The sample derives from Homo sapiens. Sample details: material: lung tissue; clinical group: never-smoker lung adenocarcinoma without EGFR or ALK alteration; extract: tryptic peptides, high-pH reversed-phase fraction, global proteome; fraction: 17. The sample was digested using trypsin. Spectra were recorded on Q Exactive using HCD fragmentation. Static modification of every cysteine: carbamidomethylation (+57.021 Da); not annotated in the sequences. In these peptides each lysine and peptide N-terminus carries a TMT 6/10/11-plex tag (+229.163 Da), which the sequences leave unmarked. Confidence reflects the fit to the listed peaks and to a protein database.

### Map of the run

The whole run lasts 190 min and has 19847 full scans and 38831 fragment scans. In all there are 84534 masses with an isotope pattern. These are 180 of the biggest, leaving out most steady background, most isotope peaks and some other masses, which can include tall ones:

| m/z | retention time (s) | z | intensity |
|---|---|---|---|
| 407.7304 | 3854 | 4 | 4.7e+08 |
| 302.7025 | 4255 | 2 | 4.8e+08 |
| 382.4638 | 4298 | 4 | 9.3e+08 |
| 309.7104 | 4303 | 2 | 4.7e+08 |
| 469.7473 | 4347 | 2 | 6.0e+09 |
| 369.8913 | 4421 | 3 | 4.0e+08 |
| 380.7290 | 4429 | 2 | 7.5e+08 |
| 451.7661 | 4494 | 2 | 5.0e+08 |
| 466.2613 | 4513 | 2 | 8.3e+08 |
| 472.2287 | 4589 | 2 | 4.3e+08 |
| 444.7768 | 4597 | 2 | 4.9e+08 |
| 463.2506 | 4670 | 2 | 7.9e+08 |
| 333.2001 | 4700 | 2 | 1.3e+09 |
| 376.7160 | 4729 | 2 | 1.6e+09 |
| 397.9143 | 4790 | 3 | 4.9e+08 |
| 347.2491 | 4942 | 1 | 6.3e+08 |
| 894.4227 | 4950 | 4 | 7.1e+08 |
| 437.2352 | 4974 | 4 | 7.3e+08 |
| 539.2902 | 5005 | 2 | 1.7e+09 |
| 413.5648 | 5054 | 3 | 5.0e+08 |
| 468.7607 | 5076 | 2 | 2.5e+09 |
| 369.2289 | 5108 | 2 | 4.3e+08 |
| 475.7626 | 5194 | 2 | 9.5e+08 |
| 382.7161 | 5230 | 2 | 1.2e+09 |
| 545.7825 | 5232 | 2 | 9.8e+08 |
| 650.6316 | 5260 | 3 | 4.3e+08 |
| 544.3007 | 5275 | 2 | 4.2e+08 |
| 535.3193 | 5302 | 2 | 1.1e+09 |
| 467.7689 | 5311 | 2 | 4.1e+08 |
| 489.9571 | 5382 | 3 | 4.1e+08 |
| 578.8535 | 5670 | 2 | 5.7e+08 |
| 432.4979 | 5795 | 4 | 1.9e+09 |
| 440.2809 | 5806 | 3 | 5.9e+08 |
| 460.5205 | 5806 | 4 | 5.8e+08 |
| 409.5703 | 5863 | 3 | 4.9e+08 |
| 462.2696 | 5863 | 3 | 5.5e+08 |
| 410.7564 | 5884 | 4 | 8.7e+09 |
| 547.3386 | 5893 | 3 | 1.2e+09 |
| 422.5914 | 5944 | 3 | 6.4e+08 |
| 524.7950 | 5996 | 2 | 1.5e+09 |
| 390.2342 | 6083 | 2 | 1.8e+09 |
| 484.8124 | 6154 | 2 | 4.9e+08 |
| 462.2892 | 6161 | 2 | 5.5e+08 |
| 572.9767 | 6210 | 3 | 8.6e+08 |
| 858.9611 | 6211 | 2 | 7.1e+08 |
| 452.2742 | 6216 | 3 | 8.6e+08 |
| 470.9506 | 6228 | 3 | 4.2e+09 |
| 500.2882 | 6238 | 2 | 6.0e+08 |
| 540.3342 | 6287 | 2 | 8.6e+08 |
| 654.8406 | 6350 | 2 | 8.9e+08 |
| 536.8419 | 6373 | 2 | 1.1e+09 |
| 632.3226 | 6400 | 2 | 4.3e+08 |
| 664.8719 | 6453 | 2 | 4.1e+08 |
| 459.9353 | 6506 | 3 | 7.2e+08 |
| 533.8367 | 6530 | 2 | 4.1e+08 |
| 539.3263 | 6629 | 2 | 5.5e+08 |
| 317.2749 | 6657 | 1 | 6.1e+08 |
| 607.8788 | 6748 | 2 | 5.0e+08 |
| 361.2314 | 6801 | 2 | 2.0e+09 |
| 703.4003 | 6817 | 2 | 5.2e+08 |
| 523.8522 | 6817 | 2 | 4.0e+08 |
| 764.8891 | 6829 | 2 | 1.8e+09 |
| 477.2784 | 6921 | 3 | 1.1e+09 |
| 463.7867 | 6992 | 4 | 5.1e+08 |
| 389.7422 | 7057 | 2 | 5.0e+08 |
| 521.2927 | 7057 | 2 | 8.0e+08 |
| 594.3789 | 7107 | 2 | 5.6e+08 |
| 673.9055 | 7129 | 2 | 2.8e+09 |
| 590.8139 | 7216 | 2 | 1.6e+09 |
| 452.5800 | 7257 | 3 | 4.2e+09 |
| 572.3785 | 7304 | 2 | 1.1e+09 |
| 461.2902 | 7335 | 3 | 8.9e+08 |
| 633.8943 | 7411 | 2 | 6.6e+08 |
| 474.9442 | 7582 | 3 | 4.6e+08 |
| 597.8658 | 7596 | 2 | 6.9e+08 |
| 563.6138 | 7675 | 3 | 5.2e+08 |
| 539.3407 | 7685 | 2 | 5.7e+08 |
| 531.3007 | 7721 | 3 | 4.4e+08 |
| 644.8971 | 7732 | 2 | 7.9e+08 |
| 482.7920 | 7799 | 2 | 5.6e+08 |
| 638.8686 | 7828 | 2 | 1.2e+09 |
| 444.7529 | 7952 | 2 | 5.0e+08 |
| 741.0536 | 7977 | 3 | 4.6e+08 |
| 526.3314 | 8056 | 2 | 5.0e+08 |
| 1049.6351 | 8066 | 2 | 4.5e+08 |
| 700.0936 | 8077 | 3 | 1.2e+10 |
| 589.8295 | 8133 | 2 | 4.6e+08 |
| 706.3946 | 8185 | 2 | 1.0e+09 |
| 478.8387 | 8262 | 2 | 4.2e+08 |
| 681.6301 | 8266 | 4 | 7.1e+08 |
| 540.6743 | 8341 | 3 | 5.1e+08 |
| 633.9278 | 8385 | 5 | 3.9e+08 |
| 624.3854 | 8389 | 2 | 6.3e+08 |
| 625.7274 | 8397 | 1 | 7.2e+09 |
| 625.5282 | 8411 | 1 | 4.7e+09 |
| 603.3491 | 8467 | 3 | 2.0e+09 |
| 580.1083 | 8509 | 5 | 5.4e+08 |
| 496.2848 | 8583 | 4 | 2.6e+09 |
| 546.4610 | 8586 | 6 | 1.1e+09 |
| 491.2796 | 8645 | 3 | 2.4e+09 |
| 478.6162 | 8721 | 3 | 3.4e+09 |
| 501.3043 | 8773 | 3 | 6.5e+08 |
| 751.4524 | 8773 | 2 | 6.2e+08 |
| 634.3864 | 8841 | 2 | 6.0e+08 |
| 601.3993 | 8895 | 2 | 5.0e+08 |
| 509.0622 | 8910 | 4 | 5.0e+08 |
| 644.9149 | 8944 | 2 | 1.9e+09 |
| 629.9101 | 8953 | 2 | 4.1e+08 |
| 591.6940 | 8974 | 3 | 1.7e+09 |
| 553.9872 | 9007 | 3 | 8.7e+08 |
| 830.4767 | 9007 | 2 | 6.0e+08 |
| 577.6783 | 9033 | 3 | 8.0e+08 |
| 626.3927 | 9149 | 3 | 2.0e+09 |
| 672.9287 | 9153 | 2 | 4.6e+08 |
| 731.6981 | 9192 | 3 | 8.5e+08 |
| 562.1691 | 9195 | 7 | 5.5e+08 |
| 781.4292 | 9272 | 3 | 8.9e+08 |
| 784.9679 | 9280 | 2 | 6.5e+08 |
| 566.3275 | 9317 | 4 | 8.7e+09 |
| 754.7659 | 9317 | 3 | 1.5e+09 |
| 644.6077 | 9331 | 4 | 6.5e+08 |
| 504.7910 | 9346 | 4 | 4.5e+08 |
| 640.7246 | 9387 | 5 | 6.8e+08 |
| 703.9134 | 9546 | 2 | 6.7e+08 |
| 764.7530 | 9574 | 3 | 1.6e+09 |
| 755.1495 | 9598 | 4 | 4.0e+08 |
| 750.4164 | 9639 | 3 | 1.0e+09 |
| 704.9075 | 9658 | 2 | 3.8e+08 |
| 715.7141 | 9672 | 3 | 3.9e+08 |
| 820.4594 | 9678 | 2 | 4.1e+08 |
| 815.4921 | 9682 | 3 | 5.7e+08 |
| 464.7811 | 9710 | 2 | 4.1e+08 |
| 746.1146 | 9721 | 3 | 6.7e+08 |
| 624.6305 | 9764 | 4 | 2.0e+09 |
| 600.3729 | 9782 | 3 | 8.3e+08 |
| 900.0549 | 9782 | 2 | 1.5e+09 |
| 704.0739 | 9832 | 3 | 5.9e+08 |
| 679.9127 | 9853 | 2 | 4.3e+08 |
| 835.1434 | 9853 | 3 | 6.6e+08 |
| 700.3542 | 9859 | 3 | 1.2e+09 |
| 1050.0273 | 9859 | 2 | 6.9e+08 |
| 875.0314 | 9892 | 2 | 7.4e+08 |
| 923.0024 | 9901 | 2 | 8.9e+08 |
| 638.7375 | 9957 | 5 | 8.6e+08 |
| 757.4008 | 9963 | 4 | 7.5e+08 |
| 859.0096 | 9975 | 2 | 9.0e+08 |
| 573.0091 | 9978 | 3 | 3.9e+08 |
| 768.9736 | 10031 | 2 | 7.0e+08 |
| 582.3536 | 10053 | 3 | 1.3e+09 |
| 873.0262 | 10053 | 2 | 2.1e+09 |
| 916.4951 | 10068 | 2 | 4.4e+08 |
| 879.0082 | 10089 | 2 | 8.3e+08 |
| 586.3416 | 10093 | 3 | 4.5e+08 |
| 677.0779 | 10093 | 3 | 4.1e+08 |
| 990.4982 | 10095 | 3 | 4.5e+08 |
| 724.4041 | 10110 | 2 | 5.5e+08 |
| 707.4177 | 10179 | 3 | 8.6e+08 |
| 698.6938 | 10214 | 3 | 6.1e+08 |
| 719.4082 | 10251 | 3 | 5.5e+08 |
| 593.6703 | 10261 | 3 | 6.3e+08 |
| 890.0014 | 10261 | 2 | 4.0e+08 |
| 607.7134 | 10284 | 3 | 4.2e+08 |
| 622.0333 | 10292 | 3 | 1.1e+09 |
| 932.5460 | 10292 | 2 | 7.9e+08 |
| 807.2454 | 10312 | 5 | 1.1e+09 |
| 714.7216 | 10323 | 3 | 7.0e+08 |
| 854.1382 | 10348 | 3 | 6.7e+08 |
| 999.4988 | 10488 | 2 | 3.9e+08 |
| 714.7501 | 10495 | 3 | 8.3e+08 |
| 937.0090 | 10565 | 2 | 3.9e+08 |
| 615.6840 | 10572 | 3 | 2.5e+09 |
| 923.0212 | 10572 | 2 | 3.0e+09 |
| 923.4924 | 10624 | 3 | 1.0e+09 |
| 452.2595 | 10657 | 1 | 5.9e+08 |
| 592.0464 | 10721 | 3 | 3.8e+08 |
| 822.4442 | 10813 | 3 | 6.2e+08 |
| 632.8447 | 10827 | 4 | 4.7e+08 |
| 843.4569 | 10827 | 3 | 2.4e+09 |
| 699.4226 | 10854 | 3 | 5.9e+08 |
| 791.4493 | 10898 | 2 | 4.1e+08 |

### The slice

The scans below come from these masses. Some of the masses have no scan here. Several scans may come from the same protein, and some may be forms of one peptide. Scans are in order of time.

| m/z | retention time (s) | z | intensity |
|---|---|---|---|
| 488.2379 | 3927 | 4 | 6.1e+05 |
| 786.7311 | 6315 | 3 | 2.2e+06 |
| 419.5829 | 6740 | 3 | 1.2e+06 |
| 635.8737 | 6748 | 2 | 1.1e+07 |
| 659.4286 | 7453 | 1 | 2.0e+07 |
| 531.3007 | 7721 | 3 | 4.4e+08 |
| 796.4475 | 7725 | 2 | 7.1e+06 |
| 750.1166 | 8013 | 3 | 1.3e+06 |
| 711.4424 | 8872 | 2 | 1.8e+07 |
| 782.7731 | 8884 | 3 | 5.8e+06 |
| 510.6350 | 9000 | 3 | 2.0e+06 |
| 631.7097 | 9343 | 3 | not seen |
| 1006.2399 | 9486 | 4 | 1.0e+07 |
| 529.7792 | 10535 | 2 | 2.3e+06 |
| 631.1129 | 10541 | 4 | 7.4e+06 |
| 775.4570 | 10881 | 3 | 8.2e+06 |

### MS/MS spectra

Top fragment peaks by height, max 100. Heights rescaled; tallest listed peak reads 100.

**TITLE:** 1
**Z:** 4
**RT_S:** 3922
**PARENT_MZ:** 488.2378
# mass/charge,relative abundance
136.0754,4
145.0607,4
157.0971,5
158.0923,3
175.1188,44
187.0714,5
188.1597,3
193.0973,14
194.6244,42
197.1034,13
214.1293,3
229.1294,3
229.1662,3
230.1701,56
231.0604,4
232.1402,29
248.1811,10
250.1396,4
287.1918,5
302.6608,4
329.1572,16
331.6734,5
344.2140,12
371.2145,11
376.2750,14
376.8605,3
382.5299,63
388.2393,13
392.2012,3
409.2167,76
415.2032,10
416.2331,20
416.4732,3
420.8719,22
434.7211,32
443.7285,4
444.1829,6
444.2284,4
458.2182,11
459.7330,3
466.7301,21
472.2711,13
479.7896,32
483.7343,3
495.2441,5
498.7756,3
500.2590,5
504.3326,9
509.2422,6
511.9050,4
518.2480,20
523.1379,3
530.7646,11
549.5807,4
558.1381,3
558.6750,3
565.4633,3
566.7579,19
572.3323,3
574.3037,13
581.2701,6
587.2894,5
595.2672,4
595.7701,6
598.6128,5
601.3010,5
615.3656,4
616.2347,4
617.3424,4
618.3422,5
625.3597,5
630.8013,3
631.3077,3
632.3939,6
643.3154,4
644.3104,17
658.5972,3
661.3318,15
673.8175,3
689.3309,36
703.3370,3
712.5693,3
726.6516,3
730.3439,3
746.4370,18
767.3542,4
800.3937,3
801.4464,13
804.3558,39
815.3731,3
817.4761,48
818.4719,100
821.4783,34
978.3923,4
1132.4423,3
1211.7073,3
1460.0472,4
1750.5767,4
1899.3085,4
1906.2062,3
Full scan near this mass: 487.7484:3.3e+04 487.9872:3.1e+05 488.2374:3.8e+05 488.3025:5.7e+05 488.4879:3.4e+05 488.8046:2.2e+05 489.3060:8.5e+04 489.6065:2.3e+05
Identified fragments: -
Proposed sequence: not identified

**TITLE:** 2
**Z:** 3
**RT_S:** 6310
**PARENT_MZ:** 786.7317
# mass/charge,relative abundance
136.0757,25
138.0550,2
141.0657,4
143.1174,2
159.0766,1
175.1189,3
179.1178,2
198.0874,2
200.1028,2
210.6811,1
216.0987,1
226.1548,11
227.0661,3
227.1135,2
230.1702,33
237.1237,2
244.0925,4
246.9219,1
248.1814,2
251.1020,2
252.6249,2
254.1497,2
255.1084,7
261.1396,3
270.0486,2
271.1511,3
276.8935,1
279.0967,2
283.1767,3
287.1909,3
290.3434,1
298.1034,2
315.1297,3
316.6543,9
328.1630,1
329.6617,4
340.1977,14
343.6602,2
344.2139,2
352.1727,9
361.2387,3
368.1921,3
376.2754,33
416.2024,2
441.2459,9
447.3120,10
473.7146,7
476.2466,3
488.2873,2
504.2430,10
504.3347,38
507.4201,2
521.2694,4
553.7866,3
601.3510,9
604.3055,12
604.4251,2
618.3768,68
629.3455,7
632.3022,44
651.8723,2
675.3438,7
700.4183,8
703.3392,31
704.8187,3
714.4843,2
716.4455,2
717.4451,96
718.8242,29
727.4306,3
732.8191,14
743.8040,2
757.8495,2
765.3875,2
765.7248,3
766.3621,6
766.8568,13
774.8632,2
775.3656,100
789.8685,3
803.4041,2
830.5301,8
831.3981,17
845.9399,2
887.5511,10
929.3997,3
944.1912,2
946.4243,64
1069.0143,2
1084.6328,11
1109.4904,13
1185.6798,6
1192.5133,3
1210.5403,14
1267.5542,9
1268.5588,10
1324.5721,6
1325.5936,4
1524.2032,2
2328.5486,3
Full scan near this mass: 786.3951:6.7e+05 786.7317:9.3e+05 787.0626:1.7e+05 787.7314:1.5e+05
Identified fragments: 136.0757 is imm(Y); 141.0657 is int. TG-18; 159.0766 is int. TG; 198.0874 is int. TGG-18; 200.1028 is int. QA; 216.0987 is int. TGG; 230.1702 is cleaved tag; 244.0925 is int. QD; 251.1020 is int. DY-28; 279.0967 is int. DY; 287.1909 is b1; 315.1297 is int. AQD; 328.1630 is int. QAQ; 344.2139 is b2; 376.2754 is y1; 447.3120 is y2; 476.2466 is a3; 504.2430 is b3; 504.3347 is y3; 601.3510 is y4-17; 604.3055 is a4; 618.3768 is y4; 632.3022 is b4; 675.3438 is a5; 700.4183 is y5-17; 703.3392 is b5; 717.4451 is y5; 765.3875 is parent-64^3; 765.7248 is parent-64^3 isotope; 803.4041 is a6; 830.5301 is y6; 831.3981 is b6; 887.5511 is y7; 929.3997 is b7-17; 946.4243 is b7; 1084.6328 is y10-64; 1109.4904 is b8; 1185.6798 is y11-64; 1210.5403 is b9; 1267.5542 is b10; 1268.5588 is b10 isotope; 1324.5721 is b11
Proposed sequence: GGCQAQDYTGGM[Oxidation]GIVNGAK
Match confidence: good, 90%
Protein: Adipocyte enhancer-binding protein 1 (AEBP1, Q8IUX7)

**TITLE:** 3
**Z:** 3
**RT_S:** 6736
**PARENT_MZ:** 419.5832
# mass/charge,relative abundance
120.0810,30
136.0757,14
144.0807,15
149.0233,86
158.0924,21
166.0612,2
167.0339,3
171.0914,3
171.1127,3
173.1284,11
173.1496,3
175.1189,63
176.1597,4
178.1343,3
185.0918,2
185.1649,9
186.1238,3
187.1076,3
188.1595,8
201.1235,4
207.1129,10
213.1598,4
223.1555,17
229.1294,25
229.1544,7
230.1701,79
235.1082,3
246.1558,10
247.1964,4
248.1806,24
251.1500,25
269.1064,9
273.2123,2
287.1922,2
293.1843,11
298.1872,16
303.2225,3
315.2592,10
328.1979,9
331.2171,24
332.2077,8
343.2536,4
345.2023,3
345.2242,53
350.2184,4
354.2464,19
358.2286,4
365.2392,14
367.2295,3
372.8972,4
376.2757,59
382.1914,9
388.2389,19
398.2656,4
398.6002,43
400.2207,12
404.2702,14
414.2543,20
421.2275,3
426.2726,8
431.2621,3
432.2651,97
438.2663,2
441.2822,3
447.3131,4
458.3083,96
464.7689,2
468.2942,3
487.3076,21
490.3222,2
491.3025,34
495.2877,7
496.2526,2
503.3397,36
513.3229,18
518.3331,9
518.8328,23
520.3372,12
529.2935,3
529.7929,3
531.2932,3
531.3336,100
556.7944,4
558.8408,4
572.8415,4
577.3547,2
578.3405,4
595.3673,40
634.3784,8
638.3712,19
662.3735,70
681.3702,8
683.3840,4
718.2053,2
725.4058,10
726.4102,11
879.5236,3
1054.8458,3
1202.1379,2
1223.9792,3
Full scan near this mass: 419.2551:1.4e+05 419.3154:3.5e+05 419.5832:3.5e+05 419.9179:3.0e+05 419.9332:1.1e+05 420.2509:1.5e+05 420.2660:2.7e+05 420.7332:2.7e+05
Identified fragments: 158.0924 is y1-17; 171.1127 is int. VA; 173.1284 is int. TV-28; 175.1189 is y1; 185.1649 is int. LV-28; 201.1235 is int. TV; 213.1598 is int. LV; 223.1555 is int. HL-28; 229.1294 is y2-17; 230.1701 is cleaved tag; 246.1558 is y2; 251.1500 is int. HL; 269.1064 is int. MH; 298.1872 is y5^2; 303.2225 is a1; 328.1979 is y3-17; 331.2171 is b1; 345.2242 is y3; 350.2184 is int. HLV; 382.1914 is int. MHL; 400.2207 is b5^2; 404.2702 is a2; 414.2543 is b2-18; 432.2651 is b2; 441.2822 is y4-17; 458.3083 is y4; 503.3397 is a3; 513.3229 is b3-18; 531.3336 is b3; 578.3405 is y5-17; 595.3673 is y5; 634.3784 is a4; 662.3735 is b4; 726.4102 is y6
Proposed sequence: TTVMHLVAR
Match confidence: firm, 99%
Protein: Ubiquitin-like protein 3 (UBL3, O95164)

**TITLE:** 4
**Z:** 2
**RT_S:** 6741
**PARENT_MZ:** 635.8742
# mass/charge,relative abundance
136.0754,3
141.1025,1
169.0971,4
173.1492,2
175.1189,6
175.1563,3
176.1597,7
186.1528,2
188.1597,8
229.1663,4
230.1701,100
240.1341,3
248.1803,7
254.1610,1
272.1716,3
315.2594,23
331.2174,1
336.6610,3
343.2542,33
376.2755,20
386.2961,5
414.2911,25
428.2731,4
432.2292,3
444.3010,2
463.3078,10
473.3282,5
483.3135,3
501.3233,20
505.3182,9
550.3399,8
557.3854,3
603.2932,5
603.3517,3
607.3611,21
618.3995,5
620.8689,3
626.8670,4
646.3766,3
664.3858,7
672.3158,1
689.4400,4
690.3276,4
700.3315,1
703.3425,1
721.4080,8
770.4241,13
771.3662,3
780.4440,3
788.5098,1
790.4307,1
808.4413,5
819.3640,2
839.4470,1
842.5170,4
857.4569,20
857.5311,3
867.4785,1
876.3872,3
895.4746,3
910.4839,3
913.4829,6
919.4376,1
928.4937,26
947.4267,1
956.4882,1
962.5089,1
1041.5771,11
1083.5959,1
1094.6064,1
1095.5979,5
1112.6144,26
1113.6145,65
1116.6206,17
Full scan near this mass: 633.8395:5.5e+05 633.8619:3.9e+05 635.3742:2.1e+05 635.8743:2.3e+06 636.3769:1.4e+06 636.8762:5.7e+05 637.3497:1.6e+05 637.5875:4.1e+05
Identified fragments: 136.0754 is imm(Y); 230.1701 is cleaved tag; 315.2594 is a1; 343.2542 is b1; 376.2755 is y1; 386.2961 is a2; 414.2911 is b2; 463.3078 is y2; 473.3282 is a3; 483.3135 is b3-18; 501.3233 is b3; 550.3399 is y3; 607.3611 is y4; 626.8670 is parent-18^2; 646.3766 is b4-18; 664.3858 is b4; 721.4080 is b5; 770.4241 is y5; 780.4440 is a6; 790.4307 is b6-18; 808.4413 is b6; 839.4470 is y6-18; 857.4569 is y6; 867.4785 is a7; 895.4746 is b7; 910.4839 is y7-18; 928.4937 is y7
Proposed sequence: LASYGSSK
Match confidence: firm, 99%
Protein: 17-beta-hydroxysteroid dehydrogenase type 2 (HSD17B2, P37059)

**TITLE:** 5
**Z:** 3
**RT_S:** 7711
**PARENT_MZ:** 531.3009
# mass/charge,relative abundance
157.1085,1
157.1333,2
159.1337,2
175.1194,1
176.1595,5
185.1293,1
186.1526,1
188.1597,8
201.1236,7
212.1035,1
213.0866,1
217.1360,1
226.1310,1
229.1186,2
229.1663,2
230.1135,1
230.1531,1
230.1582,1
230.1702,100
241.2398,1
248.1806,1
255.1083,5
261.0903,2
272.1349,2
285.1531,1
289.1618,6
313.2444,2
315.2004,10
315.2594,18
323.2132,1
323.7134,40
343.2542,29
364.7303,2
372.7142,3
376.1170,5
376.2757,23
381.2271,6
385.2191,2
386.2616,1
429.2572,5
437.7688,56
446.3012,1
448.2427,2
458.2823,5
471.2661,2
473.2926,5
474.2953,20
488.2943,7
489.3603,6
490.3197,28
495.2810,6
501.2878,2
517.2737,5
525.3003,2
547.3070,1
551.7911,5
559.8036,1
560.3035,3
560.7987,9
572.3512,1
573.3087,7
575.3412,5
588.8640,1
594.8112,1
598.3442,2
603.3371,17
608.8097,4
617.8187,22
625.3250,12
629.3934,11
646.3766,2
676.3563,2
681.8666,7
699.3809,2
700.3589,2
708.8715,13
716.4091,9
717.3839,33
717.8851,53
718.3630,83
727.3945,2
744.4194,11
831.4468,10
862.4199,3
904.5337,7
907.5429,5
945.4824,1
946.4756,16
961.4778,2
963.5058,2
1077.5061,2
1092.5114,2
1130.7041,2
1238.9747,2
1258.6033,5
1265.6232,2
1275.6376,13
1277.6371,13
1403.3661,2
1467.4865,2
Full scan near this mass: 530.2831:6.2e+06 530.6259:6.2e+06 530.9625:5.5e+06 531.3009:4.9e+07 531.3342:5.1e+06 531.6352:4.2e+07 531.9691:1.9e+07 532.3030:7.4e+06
Identified fragments: 201.1236 is int. DL-28; 229.1186 is int. DL; 230.1702 is cleaved tag; 261.0903 is int. ME; 272.1349 is int. DR; 315.2004 is y3-17^2; 315.2594 is a1; 323.7134 is y3^2; 343.2542 is b1; 372.7142 is y4-17^2; 376.1170 is int. MED; 376.2757 is y1; 381.2271 is y4^2; 385.2191 is int. LDR; 429.2572 is y5-17^2; 437.7688 is y5^2; 446.3012 is a2; 473.2926 is y2-17; 474.2953 is b2; 490.3197 is y2; 495.2810 is y6^2; 525.3003 is parent-18^3; 551.7911 is b7^2; 559.8036 is y7^2; 575.3412 is a3; 603.3371 is b3; 608.8097 is b8^2; 625.3250 is y8^2; 629.3934 is y3-17; 700.3589 is b4-18; 718.3630 is b4; 744.4194 is y4-17; 831.4468 is b5; 946.4756 is b6
Proposed sequence: LMEDLDRNK
Match confidence: firm, 99%
Protein: Protein S100-A6 (S100A6, P06703)

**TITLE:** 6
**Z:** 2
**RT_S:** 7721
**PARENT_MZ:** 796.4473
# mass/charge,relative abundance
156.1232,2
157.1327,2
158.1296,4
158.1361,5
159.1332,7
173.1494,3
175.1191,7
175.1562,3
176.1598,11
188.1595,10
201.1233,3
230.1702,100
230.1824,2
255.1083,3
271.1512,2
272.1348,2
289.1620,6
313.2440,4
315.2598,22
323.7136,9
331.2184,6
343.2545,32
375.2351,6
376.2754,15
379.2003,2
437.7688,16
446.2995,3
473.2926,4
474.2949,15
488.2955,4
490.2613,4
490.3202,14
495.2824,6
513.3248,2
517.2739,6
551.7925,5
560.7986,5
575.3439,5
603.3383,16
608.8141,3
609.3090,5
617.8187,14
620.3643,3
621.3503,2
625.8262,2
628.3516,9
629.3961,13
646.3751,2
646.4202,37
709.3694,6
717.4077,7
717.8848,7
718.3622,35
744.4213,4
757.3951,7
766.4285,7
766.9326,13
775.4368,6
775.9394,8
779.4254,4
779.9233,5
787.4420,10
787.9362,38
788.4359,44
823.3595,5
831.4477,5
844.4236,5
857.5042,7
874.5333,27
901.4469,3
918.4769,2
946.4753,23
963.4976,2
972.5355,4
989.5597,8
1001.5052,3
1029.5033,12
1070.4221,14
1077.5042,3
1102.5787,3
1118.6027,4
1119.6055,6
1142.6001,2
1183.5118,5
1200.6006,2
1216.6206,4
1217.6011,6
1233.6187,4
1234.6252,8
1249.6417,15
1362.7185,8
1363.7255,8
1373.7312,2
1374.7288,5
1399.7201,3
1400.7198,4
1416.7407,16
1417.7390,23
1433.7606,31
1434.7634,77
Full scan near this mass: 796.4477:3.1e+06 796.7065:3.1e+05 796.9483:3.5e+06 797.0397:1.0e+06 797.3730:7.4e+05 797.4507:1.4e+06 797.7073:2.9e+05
Same neutral mass as scan 5, at another charge and at about the same time. The peaks in common include that scan's b5, b6, b7^2, b8^2, y1, y2, y5^2 and y6^2.
Identified fragments: 230.1702 is cleaved tag; 315.2598 is a1; 343.2545 is b1; 376.2754 is y1; 437.7688 is y5^2; 446.2995 is a2; 473.2926 is y2-17; 474.2949 is b2; 490.3202 is y2; 495.2824 is y6^2; 551.7925 is b7^2; 575.3439 is a3; 603.3383 is b3; 608.8141 is b8^2; 629.3961 is y3-17; 646.4202 is y3; 718.3622 is b4; 744.4213 is y4-17; 787.4420 is parent-18^2; 787.9362 is parent-17^2; 788.4359 is parent-17^2 isotope; 831.4477 is b5; 857.5042 is y5-17; 874.5333 is y5; 918.4769 is a6; 946.4753 is b6; 972.5355 is y6-17; 989.5597 is y6; 1102.5787 is b7; 1118.6027 is y7; 1216.6206 is b8; 1249.6417 is y8
Proposed sequence: LMEDLDRNK
Match confidence: firm, 99%
Protein: Protein S100-A6 (S100A6, P06703)

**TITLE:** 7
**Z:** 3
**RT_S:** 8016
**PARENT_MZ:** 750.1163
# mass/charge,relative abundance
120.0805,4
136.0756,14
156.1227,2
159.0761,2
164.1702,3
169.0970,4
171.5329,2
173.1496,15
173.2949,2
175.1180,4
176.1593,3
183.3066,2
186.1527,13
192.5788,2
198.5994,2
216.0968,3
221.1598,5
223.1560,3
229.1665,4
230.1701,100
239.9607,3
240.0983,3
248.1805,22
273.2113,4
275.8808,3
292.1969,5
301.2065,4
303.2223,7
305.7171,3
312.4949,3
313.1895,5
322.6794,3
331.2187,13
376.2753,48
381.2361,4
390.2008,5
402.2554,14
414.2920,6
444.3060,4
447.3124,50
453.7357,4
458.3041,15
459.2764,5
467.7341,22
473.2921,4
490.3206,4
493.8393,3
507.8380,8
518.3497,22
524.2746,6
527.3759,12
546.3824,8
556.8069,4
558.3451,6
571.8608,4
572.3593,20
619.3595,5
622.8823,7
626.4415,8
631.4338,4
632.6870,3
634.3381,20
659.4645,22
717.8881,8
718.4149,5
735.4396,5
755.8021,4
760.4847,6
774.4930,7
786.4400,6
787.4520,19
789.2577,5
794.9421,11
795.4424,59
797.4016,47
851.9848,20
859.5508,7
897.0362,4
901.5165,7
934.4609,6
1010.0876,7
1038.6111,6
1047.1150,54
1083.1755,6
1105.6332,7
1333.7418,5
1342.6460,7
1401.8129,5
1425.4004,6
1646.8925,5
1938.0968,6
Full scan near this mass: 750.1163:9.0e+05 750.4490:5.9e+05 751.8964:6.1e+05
Identified fragments: 230.1701 is cleaved tag; 303.2223 is a1; 331.2187 is b1; 376.2753 is y1; 402.2554 is b2; 447.3124 is y2; 458.3041 is b5^2; 459.2764 is b3; 507.8380 is b6^2; 546.3824 is y3; 558.3451 is b4; 572.3593 is b7^2; 622.8823 is b8^2; 659.4645 is y4; 774.4930 is y5; 786.4400 is b11-18^2; 795.4424 is b11^2; 851.9848 is b12^2; 901.5165 is b13^2; 1105.6332 is y8; 1333.7418 is y10
Proposed sequence: TAGVKVETTEDLVAK
Match confidence: firm, 99%
Protein: Electron transfer flavoprotein subunit beta (ETFB, P38117)

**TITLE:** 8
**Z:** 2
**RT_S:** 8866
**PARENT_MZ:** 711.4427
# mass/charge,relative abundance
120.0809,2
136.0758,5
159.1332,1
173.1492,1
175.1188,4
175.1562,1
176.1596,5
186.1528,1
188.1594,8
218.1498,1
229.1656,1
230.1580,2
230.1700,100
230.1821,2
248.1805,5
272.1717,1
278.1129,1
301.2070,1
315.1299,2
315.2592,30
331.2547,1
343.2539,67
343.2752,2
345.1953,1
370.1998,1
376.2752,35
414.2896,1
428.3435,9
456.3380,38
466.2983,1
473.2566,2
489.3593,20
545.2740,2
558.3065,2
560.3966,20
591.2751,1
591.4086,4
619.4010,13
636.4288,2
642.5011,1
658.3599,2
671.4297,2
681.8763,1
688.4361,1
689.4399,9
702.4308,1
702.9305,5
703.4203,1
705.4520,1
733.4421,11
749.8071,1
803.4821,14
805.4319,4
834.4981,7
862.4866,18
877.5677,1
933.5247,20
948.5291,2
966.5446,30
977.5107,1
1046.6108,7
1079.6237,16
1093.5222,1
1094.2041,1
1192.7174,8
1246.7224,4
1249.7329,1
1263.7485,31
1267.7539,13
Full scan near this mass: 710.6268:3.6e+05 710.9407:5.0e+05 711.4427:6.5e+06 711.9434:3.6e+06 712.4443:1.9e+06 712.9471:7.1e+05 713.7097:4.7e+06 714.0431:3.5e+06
Identified fragments: 136.0758 is imm(Y); 230.1700 is cleaved tag; 278.1129 is int. YN; 315.1299 is int. NEA; 315.2592 is a1; 343.2539 is b1; 376.2752 is y1; 428.3435 is a2; 456.3380 is b2; 489.3593 is y2; 560.3966 is y3; 591.4086 is a3; 619.4010 is b3; 671.4297 is y4-18; 689.4399 is y4; 702.4308 is parent-18^2; 702.9305 is parent-17^2; 705.4520 is a4; 733.4421 is b4; 803.4821 is y5; 862.4866 is b5; 933.5247 is b6; 948.5291 is y6-18; 966.5446 is y6; 1046.6108 is b7; 1079.6237 is y7
Proposed sequence: LIYNEALK
Match confidence: firm, 99%
Protein: Protein S100-A6 (S100A6, P06703)

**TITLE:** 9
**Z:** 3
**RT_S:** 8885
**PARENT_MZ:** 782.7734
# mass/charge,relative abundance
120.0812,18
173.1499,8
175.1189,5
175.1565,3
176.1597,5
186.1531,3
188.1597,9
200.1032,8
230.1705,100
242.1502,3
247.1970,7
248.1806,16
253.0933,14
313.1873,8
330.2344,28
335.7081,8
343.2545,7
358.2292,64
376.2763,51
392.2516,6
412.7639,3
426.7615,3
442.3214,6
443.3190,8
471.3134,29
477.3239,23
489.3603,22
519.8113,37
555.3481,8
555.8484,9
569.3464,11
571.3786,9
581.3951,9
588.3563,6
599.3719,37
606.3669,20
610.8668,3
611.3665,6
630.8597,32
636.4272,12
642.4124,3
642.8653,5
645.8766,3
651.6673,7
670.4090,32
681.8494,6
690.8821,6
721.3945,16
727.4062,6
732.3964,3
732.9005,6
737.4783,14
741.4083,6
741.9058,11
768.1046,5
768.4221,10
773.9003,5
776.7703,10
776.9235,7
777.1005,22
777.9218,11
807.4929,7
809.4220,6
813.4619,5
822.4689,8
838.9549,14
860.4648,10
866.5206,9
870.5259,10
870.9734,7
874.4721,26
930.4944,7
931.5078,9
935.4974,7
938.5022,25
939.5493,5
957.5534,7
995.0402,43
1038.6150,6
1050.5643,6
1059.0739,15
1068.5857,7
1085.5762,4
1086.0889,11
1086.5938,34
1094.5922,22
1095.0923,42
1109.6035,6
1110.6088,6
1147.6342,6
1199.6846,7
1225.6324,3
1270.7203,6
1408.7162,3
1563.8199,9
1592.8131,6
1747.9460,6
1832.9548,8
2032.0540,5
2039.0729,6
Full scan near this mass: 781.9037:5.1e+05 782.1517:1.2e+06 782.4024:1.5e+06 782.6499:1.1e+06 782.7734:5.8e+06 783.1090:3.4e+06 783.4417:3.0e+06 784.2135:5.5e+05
Identified fragments: 200.1032 is int. QA; 230.1705 is cleaved tag; 242.1502 is int. LQ; 313.1873 is int. LQA; 330.2344 is a1; 358.2292 is b1; 376.2763 is y1; 443.3190 is a2; 471.3134 is b2; 477.3239 is y2; 571.3786 is a3; 588.3563 is y3-18; 599.3719 is b3; 606.3669 is y3; 630.8597 is y9^2; 642.4124 is a4; 670.4090 is b4; 721.3945 is y4; 773.9003 is y12-17^2; 776.7703 is parent-18^3; 777.1005 is parent-17^3; 813.4619 is b13^2; 838.9549 is y13^2; 860.4648 is y5-17; 870.5259 is b6; 870.9734 is b14^2; 874.4721 is y14^2; 931.5078 is y6-17; 935.4974 is b15^2; 938.5022 is y15^2; 939.5493 is b7-18; 957.5534 is b7; 995.0402 is y16^2; 1068.5857 is b8-18; 1086.5938 is b8; 1147.6342 is y8; 1199.6846 is b9; 1270.7203 is b10; 1563.8199 is y12; 1747.9460 is y14
Proposed sequence: QLQALSSELAQARDETK
Match confidence: firm, 99%
Protein: Radixin (RDX, P35241)

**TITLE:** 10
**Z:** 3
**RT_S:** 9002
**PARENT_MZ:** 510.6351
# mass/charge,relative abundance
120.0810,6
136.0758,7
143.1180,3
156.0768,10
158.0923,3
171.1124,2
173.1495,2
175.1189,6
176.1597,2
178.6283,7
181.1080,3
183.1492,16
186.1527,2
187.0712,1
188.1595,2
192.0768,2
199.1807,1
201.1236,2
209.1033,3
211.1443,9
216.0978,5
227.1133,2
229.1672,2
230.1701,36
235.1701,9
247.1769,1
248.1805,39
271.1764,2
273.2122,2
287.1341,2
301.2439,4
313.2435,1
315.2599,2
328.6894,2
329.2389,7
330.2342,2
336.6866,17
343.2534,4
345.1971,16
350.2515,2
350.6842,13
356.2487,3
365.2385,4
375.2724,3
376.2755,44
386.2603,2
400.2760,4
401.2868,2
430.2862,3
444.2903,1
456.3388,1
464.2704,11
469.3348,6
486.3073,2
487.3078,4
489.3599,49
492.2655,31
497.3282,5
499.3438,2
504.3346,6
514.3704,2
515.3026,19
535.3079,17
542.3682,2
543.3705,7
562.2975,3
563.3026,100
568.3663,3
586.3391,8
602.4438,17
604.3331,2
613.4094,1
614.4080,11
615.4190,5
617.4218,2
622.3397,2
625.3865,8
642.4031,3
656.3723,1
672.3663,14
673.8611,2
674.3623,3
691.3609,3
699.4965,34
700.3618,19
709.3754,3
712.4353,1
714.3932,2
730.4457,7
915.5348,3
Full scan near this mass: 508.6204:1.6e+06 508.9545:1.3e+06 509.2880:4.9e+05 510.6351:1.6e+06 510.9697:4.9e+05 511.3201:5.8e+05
Identified fragments: 120.0810 is imm(F); 181.1080 is int. AH-28; 183.1492 is int. PL-28; 209.1033 is int. AH; 211.1443 is int. PL; 230.1701 is cleaved tag; 345.1971 is b1; 350.2515 is y4^2; 350.6842 is b4^2; 376.2755 is y1; 464.2704 is a2; 489.3599 is y2; 492.2655 is b2; 535.3079 is a3; 563.3026 is b3; 602.4438 is y3; 672.3663 is a4; 699.4965 is y4; 700.3618 is b4
Proposed sequence: DFAHMPLLK
Match confidence: firm, 99%
Protein: Sterol 26-hydroxylase, mitochondrial (CYP27A1, Q02318)

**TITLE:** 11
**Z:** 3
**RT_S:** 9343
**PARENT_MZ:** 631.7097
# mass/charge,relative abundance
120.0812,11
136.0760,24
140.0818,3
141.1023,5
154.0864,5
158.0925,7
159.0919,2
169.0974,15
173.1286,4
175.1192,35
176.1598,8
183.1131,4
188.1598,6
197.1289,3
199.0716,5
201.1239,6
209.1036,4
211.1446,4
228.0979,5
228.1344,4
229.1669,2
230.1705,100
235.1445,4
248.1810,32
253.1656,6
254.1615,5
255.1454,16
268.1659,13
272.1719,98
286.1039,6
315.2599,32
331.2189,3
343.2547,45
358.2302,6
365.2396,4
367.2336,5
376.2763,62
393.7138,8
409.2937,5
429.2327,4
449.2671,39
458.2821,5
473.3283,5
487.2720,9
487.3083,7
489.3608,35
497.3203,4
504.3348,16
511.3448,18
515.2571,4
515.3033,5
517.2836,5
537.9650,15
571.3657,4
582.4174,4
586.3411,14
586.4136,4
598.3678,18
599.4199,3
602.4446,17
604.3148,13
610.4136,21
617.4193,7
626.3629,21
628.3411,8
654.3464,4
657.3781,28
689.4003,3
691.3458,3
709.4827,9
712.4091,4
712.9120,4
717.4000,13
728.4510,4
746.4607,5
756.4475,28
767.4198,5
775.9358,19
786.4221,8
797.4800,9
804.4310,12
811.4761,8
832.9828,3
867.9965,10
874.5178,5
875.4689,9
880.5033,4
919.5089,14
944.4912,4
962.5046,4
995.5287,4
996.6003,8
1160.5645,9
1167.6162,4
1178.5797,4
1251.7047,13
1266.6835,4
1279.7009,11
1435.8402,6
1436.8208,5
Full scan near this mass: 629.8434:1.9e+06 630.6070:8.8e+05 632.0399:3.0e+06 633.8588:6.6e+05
Identified fragments: 158.0925 is y1-17; 175.1192 is y1; 230.1705 is cleaved tag; 254.1615 is y2-18; 255.1454 is y2-17; 268.1659 is int. PAV; 272.1719 is y2; 315.2599 is a1; 343.2547 is b1; 367.2336 is int. PAVV; 449.2671 is y7^2; 497.3203 is int. LRLN; 511.3448 is b3; 515.2571 is y4; 582.4174 is a4; 610.4136 is b4; 628.3411 is y5; 709.4827 is b5; 767.4198 is y6-17; 775.9358 is y14^2; 811.4761 is b13^2; 880.5033 is y7-17; 995.5287 is y8-17; 996.6003 is b8; 1167.6162 is y10-17; 1266.6835 is y11-17
Proposed sequence: LPAVVTADLRLNEPR
Match confidence: firm, 99%
Protein: Electron transfer flavoprotein subunit beta (ETFB, P38117)

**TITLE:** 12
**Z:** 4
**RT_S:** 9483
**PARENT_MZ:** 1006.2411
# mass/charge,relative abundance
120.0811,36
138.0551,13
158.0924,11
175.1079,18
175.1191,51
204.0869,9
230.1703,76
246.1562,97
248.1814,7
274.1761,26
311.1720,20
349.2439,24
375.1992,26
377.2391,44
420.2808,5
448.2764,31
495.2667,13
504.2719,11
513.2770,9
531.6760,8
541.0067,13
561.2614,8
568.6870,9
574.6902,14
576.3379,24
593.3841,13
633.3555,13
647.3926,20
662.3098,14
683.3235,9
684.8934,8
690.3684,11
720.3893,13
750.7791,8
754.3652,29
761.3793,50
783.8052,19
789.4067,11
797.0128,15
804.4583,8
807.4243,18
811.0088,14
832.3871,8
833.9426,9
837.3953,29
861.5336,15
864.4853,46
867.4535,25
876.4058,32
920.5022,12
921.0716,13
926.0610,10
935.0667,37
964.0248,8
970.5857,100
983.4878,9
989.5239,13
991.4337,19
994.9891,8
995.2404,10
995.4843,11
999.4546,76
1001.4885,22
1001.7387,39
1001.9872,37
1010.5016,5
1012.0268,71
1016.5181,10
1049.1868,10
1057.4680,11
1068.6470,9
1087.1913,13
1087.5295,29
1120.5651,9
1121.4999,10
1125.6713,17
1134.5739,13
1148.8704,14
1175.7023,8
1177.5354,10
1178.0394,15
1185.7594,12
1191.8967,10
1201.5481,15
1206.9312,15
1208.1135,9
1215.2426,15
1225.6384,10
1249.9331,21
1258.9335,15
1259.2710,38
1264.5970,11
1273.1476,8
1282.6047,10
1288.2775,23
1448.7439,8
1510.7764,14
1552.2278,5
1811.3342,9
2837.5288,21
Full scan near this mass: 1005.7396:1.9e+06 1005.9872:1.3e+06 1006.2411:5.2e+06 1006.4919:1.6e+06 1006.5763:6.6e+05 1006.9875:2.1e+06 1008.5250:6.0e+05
Identified fragments: 120.0811 is imm(F); 158.0924 is y1-17; 175.1191 is y1; 230.1703 is cleaved tag; 246.1562 is y2; 349.2439 is a1; 375.1992 is y3; 377.2391 is b1; 420.2808 is a2; 448.2764 is b2; 513.2770 is int. DRLQ; 561.2614 is y5; 576.3379 is b3; 633.3555 is b4; 662.3098 is y6; 720.3893 is b5; 761.3793 is y7; 789.4067 is b6-18; 807.4243 is b6; 833.9426 is b14^2; 837.3953 is y22^3; 876.4058 is y8; 920.5022 is b7; 989.5239 is b8-18; 991.4337 is y9; 999.4546 is y18^2; 1001.4885 is parent-17^4; 1001.7387 is parent-17^4 isotope; 1001.9872 is parent-17^4 2nd isotope; 1010.5016 is b26^3; 1012.0268 is b17^2; 1087.1913 is b28^3; 1087.5295 is b28^3 isotope; 1134.5739 is b20^2; 1148.8704 is y32^3; 1177.5354 is y21^2; 1178.0394 is y21^2 isotope; 1201.5481 is y11-17; 1208.1135 is b21^2; 1215.2426 is y34^3; 1225.6384 is b10; 1258.9335 is b33^3; 1259.2710 is b33^3 isotope; 1282.6047 is b34^3; 1510.7764 is b13
Proposed sequence: FAQGSSLSFAAVDRLQDSGTFQCVARDDVTGEEAR selected as M+2
Match confidence: firm, 99%
Protein: Inactive tyrosine-protein kinase 7 (PTK7, Q13308)

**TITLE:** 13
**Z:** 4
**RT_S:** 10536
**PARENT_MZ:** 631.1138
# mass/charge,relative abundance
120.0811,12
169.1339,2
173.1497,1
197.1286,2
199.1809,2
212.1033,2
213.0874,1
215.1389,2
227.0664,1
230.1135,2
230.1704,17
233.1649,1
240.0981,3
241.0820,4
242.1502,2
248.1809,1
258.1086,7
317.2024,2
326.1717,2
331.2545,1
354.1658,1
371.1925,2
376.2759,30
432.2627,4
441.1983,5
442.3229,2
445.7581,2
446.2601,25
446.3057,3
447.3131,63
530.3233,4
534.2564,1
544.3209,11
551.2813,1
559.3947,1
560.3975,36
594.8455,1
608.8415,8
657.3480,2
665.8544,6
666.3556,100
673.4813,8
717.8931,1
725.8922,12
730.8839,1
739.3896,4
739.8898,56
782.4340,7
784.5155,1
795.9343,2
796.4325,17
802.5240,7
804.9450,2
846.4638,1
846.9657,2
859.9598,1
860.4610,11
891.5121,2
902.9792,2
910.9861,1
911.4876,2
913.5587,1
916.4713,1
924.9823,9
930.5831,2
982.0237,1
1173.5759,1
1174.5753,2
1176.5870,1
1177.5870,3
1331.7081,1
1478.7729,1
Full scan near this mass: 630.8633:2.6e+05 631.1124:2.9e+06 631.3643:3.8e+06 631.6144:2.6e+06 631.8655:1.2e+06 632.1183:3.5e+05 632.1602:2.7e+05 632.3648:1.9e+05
Identified fragments: 120.0811 is imm(F); 169.1339 is int. PV-28; 197.1286 is int. PV; 230.1135 is int. QE-28; 230.1704 is cleaved tag; 240.0981 is int. QE-18; 242.1502 is int. IQ; 258.1086 is int. QE; 317.2024 is b1; 326.1717 is int. PVE; 371.1925 is int. IQE; 376.2759 is y1; 441.1983 is int. PVED; 446.2601 is b4^2; 447.3131 is y2; 534.2564 is b3; 544.3209 is b6^2; 560.3975 is y3; 608.8415 is b7^2; 657.3480 is b8-18^2; 666.3556 is b8^2; 673.4813 is y4; 730.8839 is b9-18^2; 739.8898 is b9^2; 784.5155 is y5-18; 796.4325 is b10^2; 802.5240 is y5; 860.4610 is b11^2; 891.5121 is b4; 913.5587 is y6-17; 916.4713 is b12-17^2; 924.9823 is b12^2; 930.5831 is y6; 1331.7081 is b8; 1478.7729 is b9
Proposed sequence: SCGKPVEDFIQELLAK
Match confidence: firm, 99%
Protein: Protein phosphatase 1 regulatory subunit 14A (PPP1R14A, Q96A00)

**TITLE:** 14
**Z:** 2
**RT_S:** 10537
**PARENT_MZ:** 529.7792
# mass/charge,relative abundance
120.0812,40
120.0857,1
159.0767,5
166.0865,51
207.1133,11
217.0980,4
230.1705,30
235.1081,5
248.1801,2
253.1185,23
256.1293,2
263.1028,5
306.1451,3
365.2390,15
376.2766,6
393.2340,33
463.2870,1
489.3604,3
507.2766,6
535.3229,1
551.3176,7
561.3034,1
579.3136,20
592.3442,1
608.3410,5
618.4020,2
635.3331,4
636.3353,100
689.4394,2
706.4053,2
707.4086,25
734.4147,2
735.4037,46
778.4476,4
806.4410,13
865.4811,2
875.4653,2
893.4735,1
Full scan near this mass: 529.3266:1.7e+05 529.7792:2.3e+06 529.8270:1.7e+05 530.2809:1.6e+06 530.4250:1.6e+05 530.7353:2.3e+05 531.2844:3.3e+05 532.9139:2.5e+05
Identified fragments: 120.0812 is imm(F); 159.0767 is int. AS; 166.0865 is y1; 230.1705 is cleaved tag; 235.1081 is y2-18; 253.1185 is y2; 306.1451 is y3-18; 365.2390 is a1; 393.2340 is b1; 551.3176 is a2; 561.3034 is b2-18; 579.3136 is b2; 608.3410 is a3; 636.3353 is b3; 707.4086 is a4; 735.4037 is b4; 778.4476 is a5; 806.4410 is b5; 865.4811 is a6; 875.4653 is b6-18; 893.4735 is b6
Proposed sequence: YWGVASF
Match confidence: firm, 99%
Protein: Retinol-binding protein 4 (RBP4, P02753)

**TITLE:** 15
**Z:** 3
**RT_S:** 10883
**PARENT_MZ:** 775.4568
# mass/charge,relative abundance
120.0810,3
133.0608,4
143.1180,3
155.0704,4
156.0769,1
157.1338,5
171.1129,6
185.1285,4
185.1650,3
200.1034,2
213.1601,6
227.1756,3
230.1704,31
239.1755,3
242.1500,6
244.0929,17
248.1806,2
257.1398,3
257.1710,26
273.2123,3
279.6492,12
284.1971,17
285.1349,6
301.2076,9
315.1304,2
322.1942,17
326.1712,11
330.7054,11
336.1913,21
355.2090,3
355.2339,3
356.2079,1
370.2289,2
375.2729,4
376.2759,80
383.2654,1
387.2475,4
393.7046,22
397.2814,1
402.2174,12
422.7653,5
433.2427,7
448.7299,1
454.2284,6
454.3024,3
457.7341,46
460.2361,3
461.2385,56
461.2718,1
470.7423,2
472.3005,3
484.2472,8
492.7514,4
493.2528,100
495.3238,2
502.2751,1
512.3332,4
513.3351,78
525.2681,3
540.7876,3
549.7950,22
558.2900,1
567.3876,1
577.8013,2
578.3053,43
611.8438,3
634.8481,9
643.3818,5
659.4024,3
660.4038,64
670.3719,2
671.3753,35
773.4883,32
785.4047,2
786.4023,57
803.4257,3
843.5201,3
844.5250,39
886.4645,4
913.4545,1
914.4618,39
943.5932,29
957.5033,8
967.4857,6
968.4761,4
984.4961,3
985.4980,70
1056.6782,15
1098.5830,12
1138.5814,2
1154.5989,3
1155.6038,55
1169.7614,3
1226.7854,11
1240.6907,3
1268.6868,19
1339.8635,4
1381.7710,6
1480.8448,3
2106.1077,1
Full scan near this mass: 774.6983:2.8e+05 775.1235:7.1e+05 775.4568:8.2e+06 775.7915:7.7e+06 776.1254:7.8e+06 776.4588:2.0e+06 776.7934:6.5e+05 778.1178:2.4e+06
Identified fragments: 120.0810 is imm(F); 143.1180 is int. IG-28; 157.1338 is int. AI-28; 171.1129 is int. IG; 185.1285 is int. AI; 185.1650 is int. LV-28; 200.1034 is int. QA; 213.1601 is int. LV; 227.1756 is int. LL; 230.1704 is cleaved tag; 242.1500 is int. AIG; 244.0929 is int. DQ; 257.1398 is int. FH-28; 257.1710 is y2^2; 273.2123 is a1; 284.1971 is int. IGL; 285.1349 is int. FH; 301.2076 is b1; 315.1304 is int. DQA; 322.1942 is y3-17^2; 326.1712 is int. PLD; 330.7054 is y3^2; 355.2339 is int. AIGL; 376.2759 is y1; 383.2654 is int. GLLV; 387.2475 is y4^2; 397.2814 is int. IGLL; 422.7653 is y5^2; 433.2427 is a2; 454.2284 is int. PLDQ; 461.2385 is b2; 472.3005 is y6^2; 495.3238 is y2-18; 513.3351 is y2; 525.2681 is int. PLDQA; 558.2900 is b3; 643.3818 is y3-17; 660.4038 is y3; 671.3753 is b4; 773.4883 is y4; 786.4023 is b5; 844.5250 is y5; 886.4645 is a6; 914.4618 is b6; 943.5932 is y6; 957.5033 is a7; 967.4857 is b7-18; 968.4761 is b7-17; 985.4980 is b7; 1056.6782 is y7; 1098.5830 is b8; 1138.5814 is b9-17; 1155.6038 is b9; 1169.7614 is y8; 1226.7854 is y9; 1240.6907 is a10; 1268.6868 is b10; 1339.8635 is y10; 1381.7710 is b11; 1480.8448 is b12
Proposed sequence: ACPLDQAIGLLVAIFHK
Match confidence: firm, 99%
Protein: Protein S100-A6 (S100A6, P06703)

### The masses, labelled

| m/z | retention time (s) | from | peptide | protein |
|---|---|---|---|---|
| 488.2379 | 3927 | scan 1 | unlabelled | - |
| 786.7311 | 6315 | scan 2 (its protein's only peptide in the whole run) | GGCQAQDYTGGM[Oxidation]GIVNGAK | AEBP1 (rests on one peptide) |
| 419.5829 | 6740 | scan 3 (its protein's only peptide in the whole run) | TTVMHLVAR | UBL3 (rests on one peptide) |
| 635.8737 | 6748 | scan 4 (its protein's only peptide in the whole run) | LASYGSSK | HSD17B2 (rests on one peptide) |
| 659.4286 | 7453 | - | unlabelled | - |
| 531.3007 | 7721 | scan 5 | LMEDLDRNK | S100A6 |
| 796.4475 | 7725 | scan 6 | LMEDLDRNK | S100A6 |
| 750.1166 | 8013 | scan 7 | TAGVKVETTEDLVAK | ETFB |
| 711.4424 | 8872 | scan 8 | LIYNEALK | S100A6 |
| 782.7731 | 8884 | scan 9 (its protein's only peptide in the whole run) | QLQALSSELAQARDETK | RDX (rests on one peptide) |
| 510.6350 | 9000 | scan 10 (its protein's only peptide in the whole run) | DFAHMPLLK | CYP27A1 (rests on one peptide) |
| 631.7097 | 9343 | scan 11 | LPAVVTADLRLNEPR | ETFB |
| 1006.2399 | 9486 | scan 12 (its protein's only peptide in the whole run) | FAQGSSLSFAAVDRLQDSGTFQCVARDDVTGEEAR selected as M+2 | PTK7 (rests on one peptide) |
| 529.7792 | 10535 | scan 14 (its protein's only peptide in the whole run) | YWGVASF | RBP4 (rests on one peptide) |
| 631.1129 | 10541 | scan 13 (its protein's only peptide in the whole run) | SCGKPVEDFIQELLAK | PPP1R14A (rests on one peptide) |
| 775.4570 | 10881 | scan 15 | ACPLDQAIGLLVAIFHK | S100A6 |

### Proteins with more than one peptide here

- Scans 5, 6, 8 and 15: 3 peptides of Protein S100-A6 (S100A6, P06703). These scans cover residues 2-18, 56-64 and 82-89 of its 90 residues.
- Scans 7 and 11: 2 peptides of Electron transfer flavoprotein subunit beta (ETFB, P38117). These scans cover residues 177-191 and 234-248 of its 255 residues.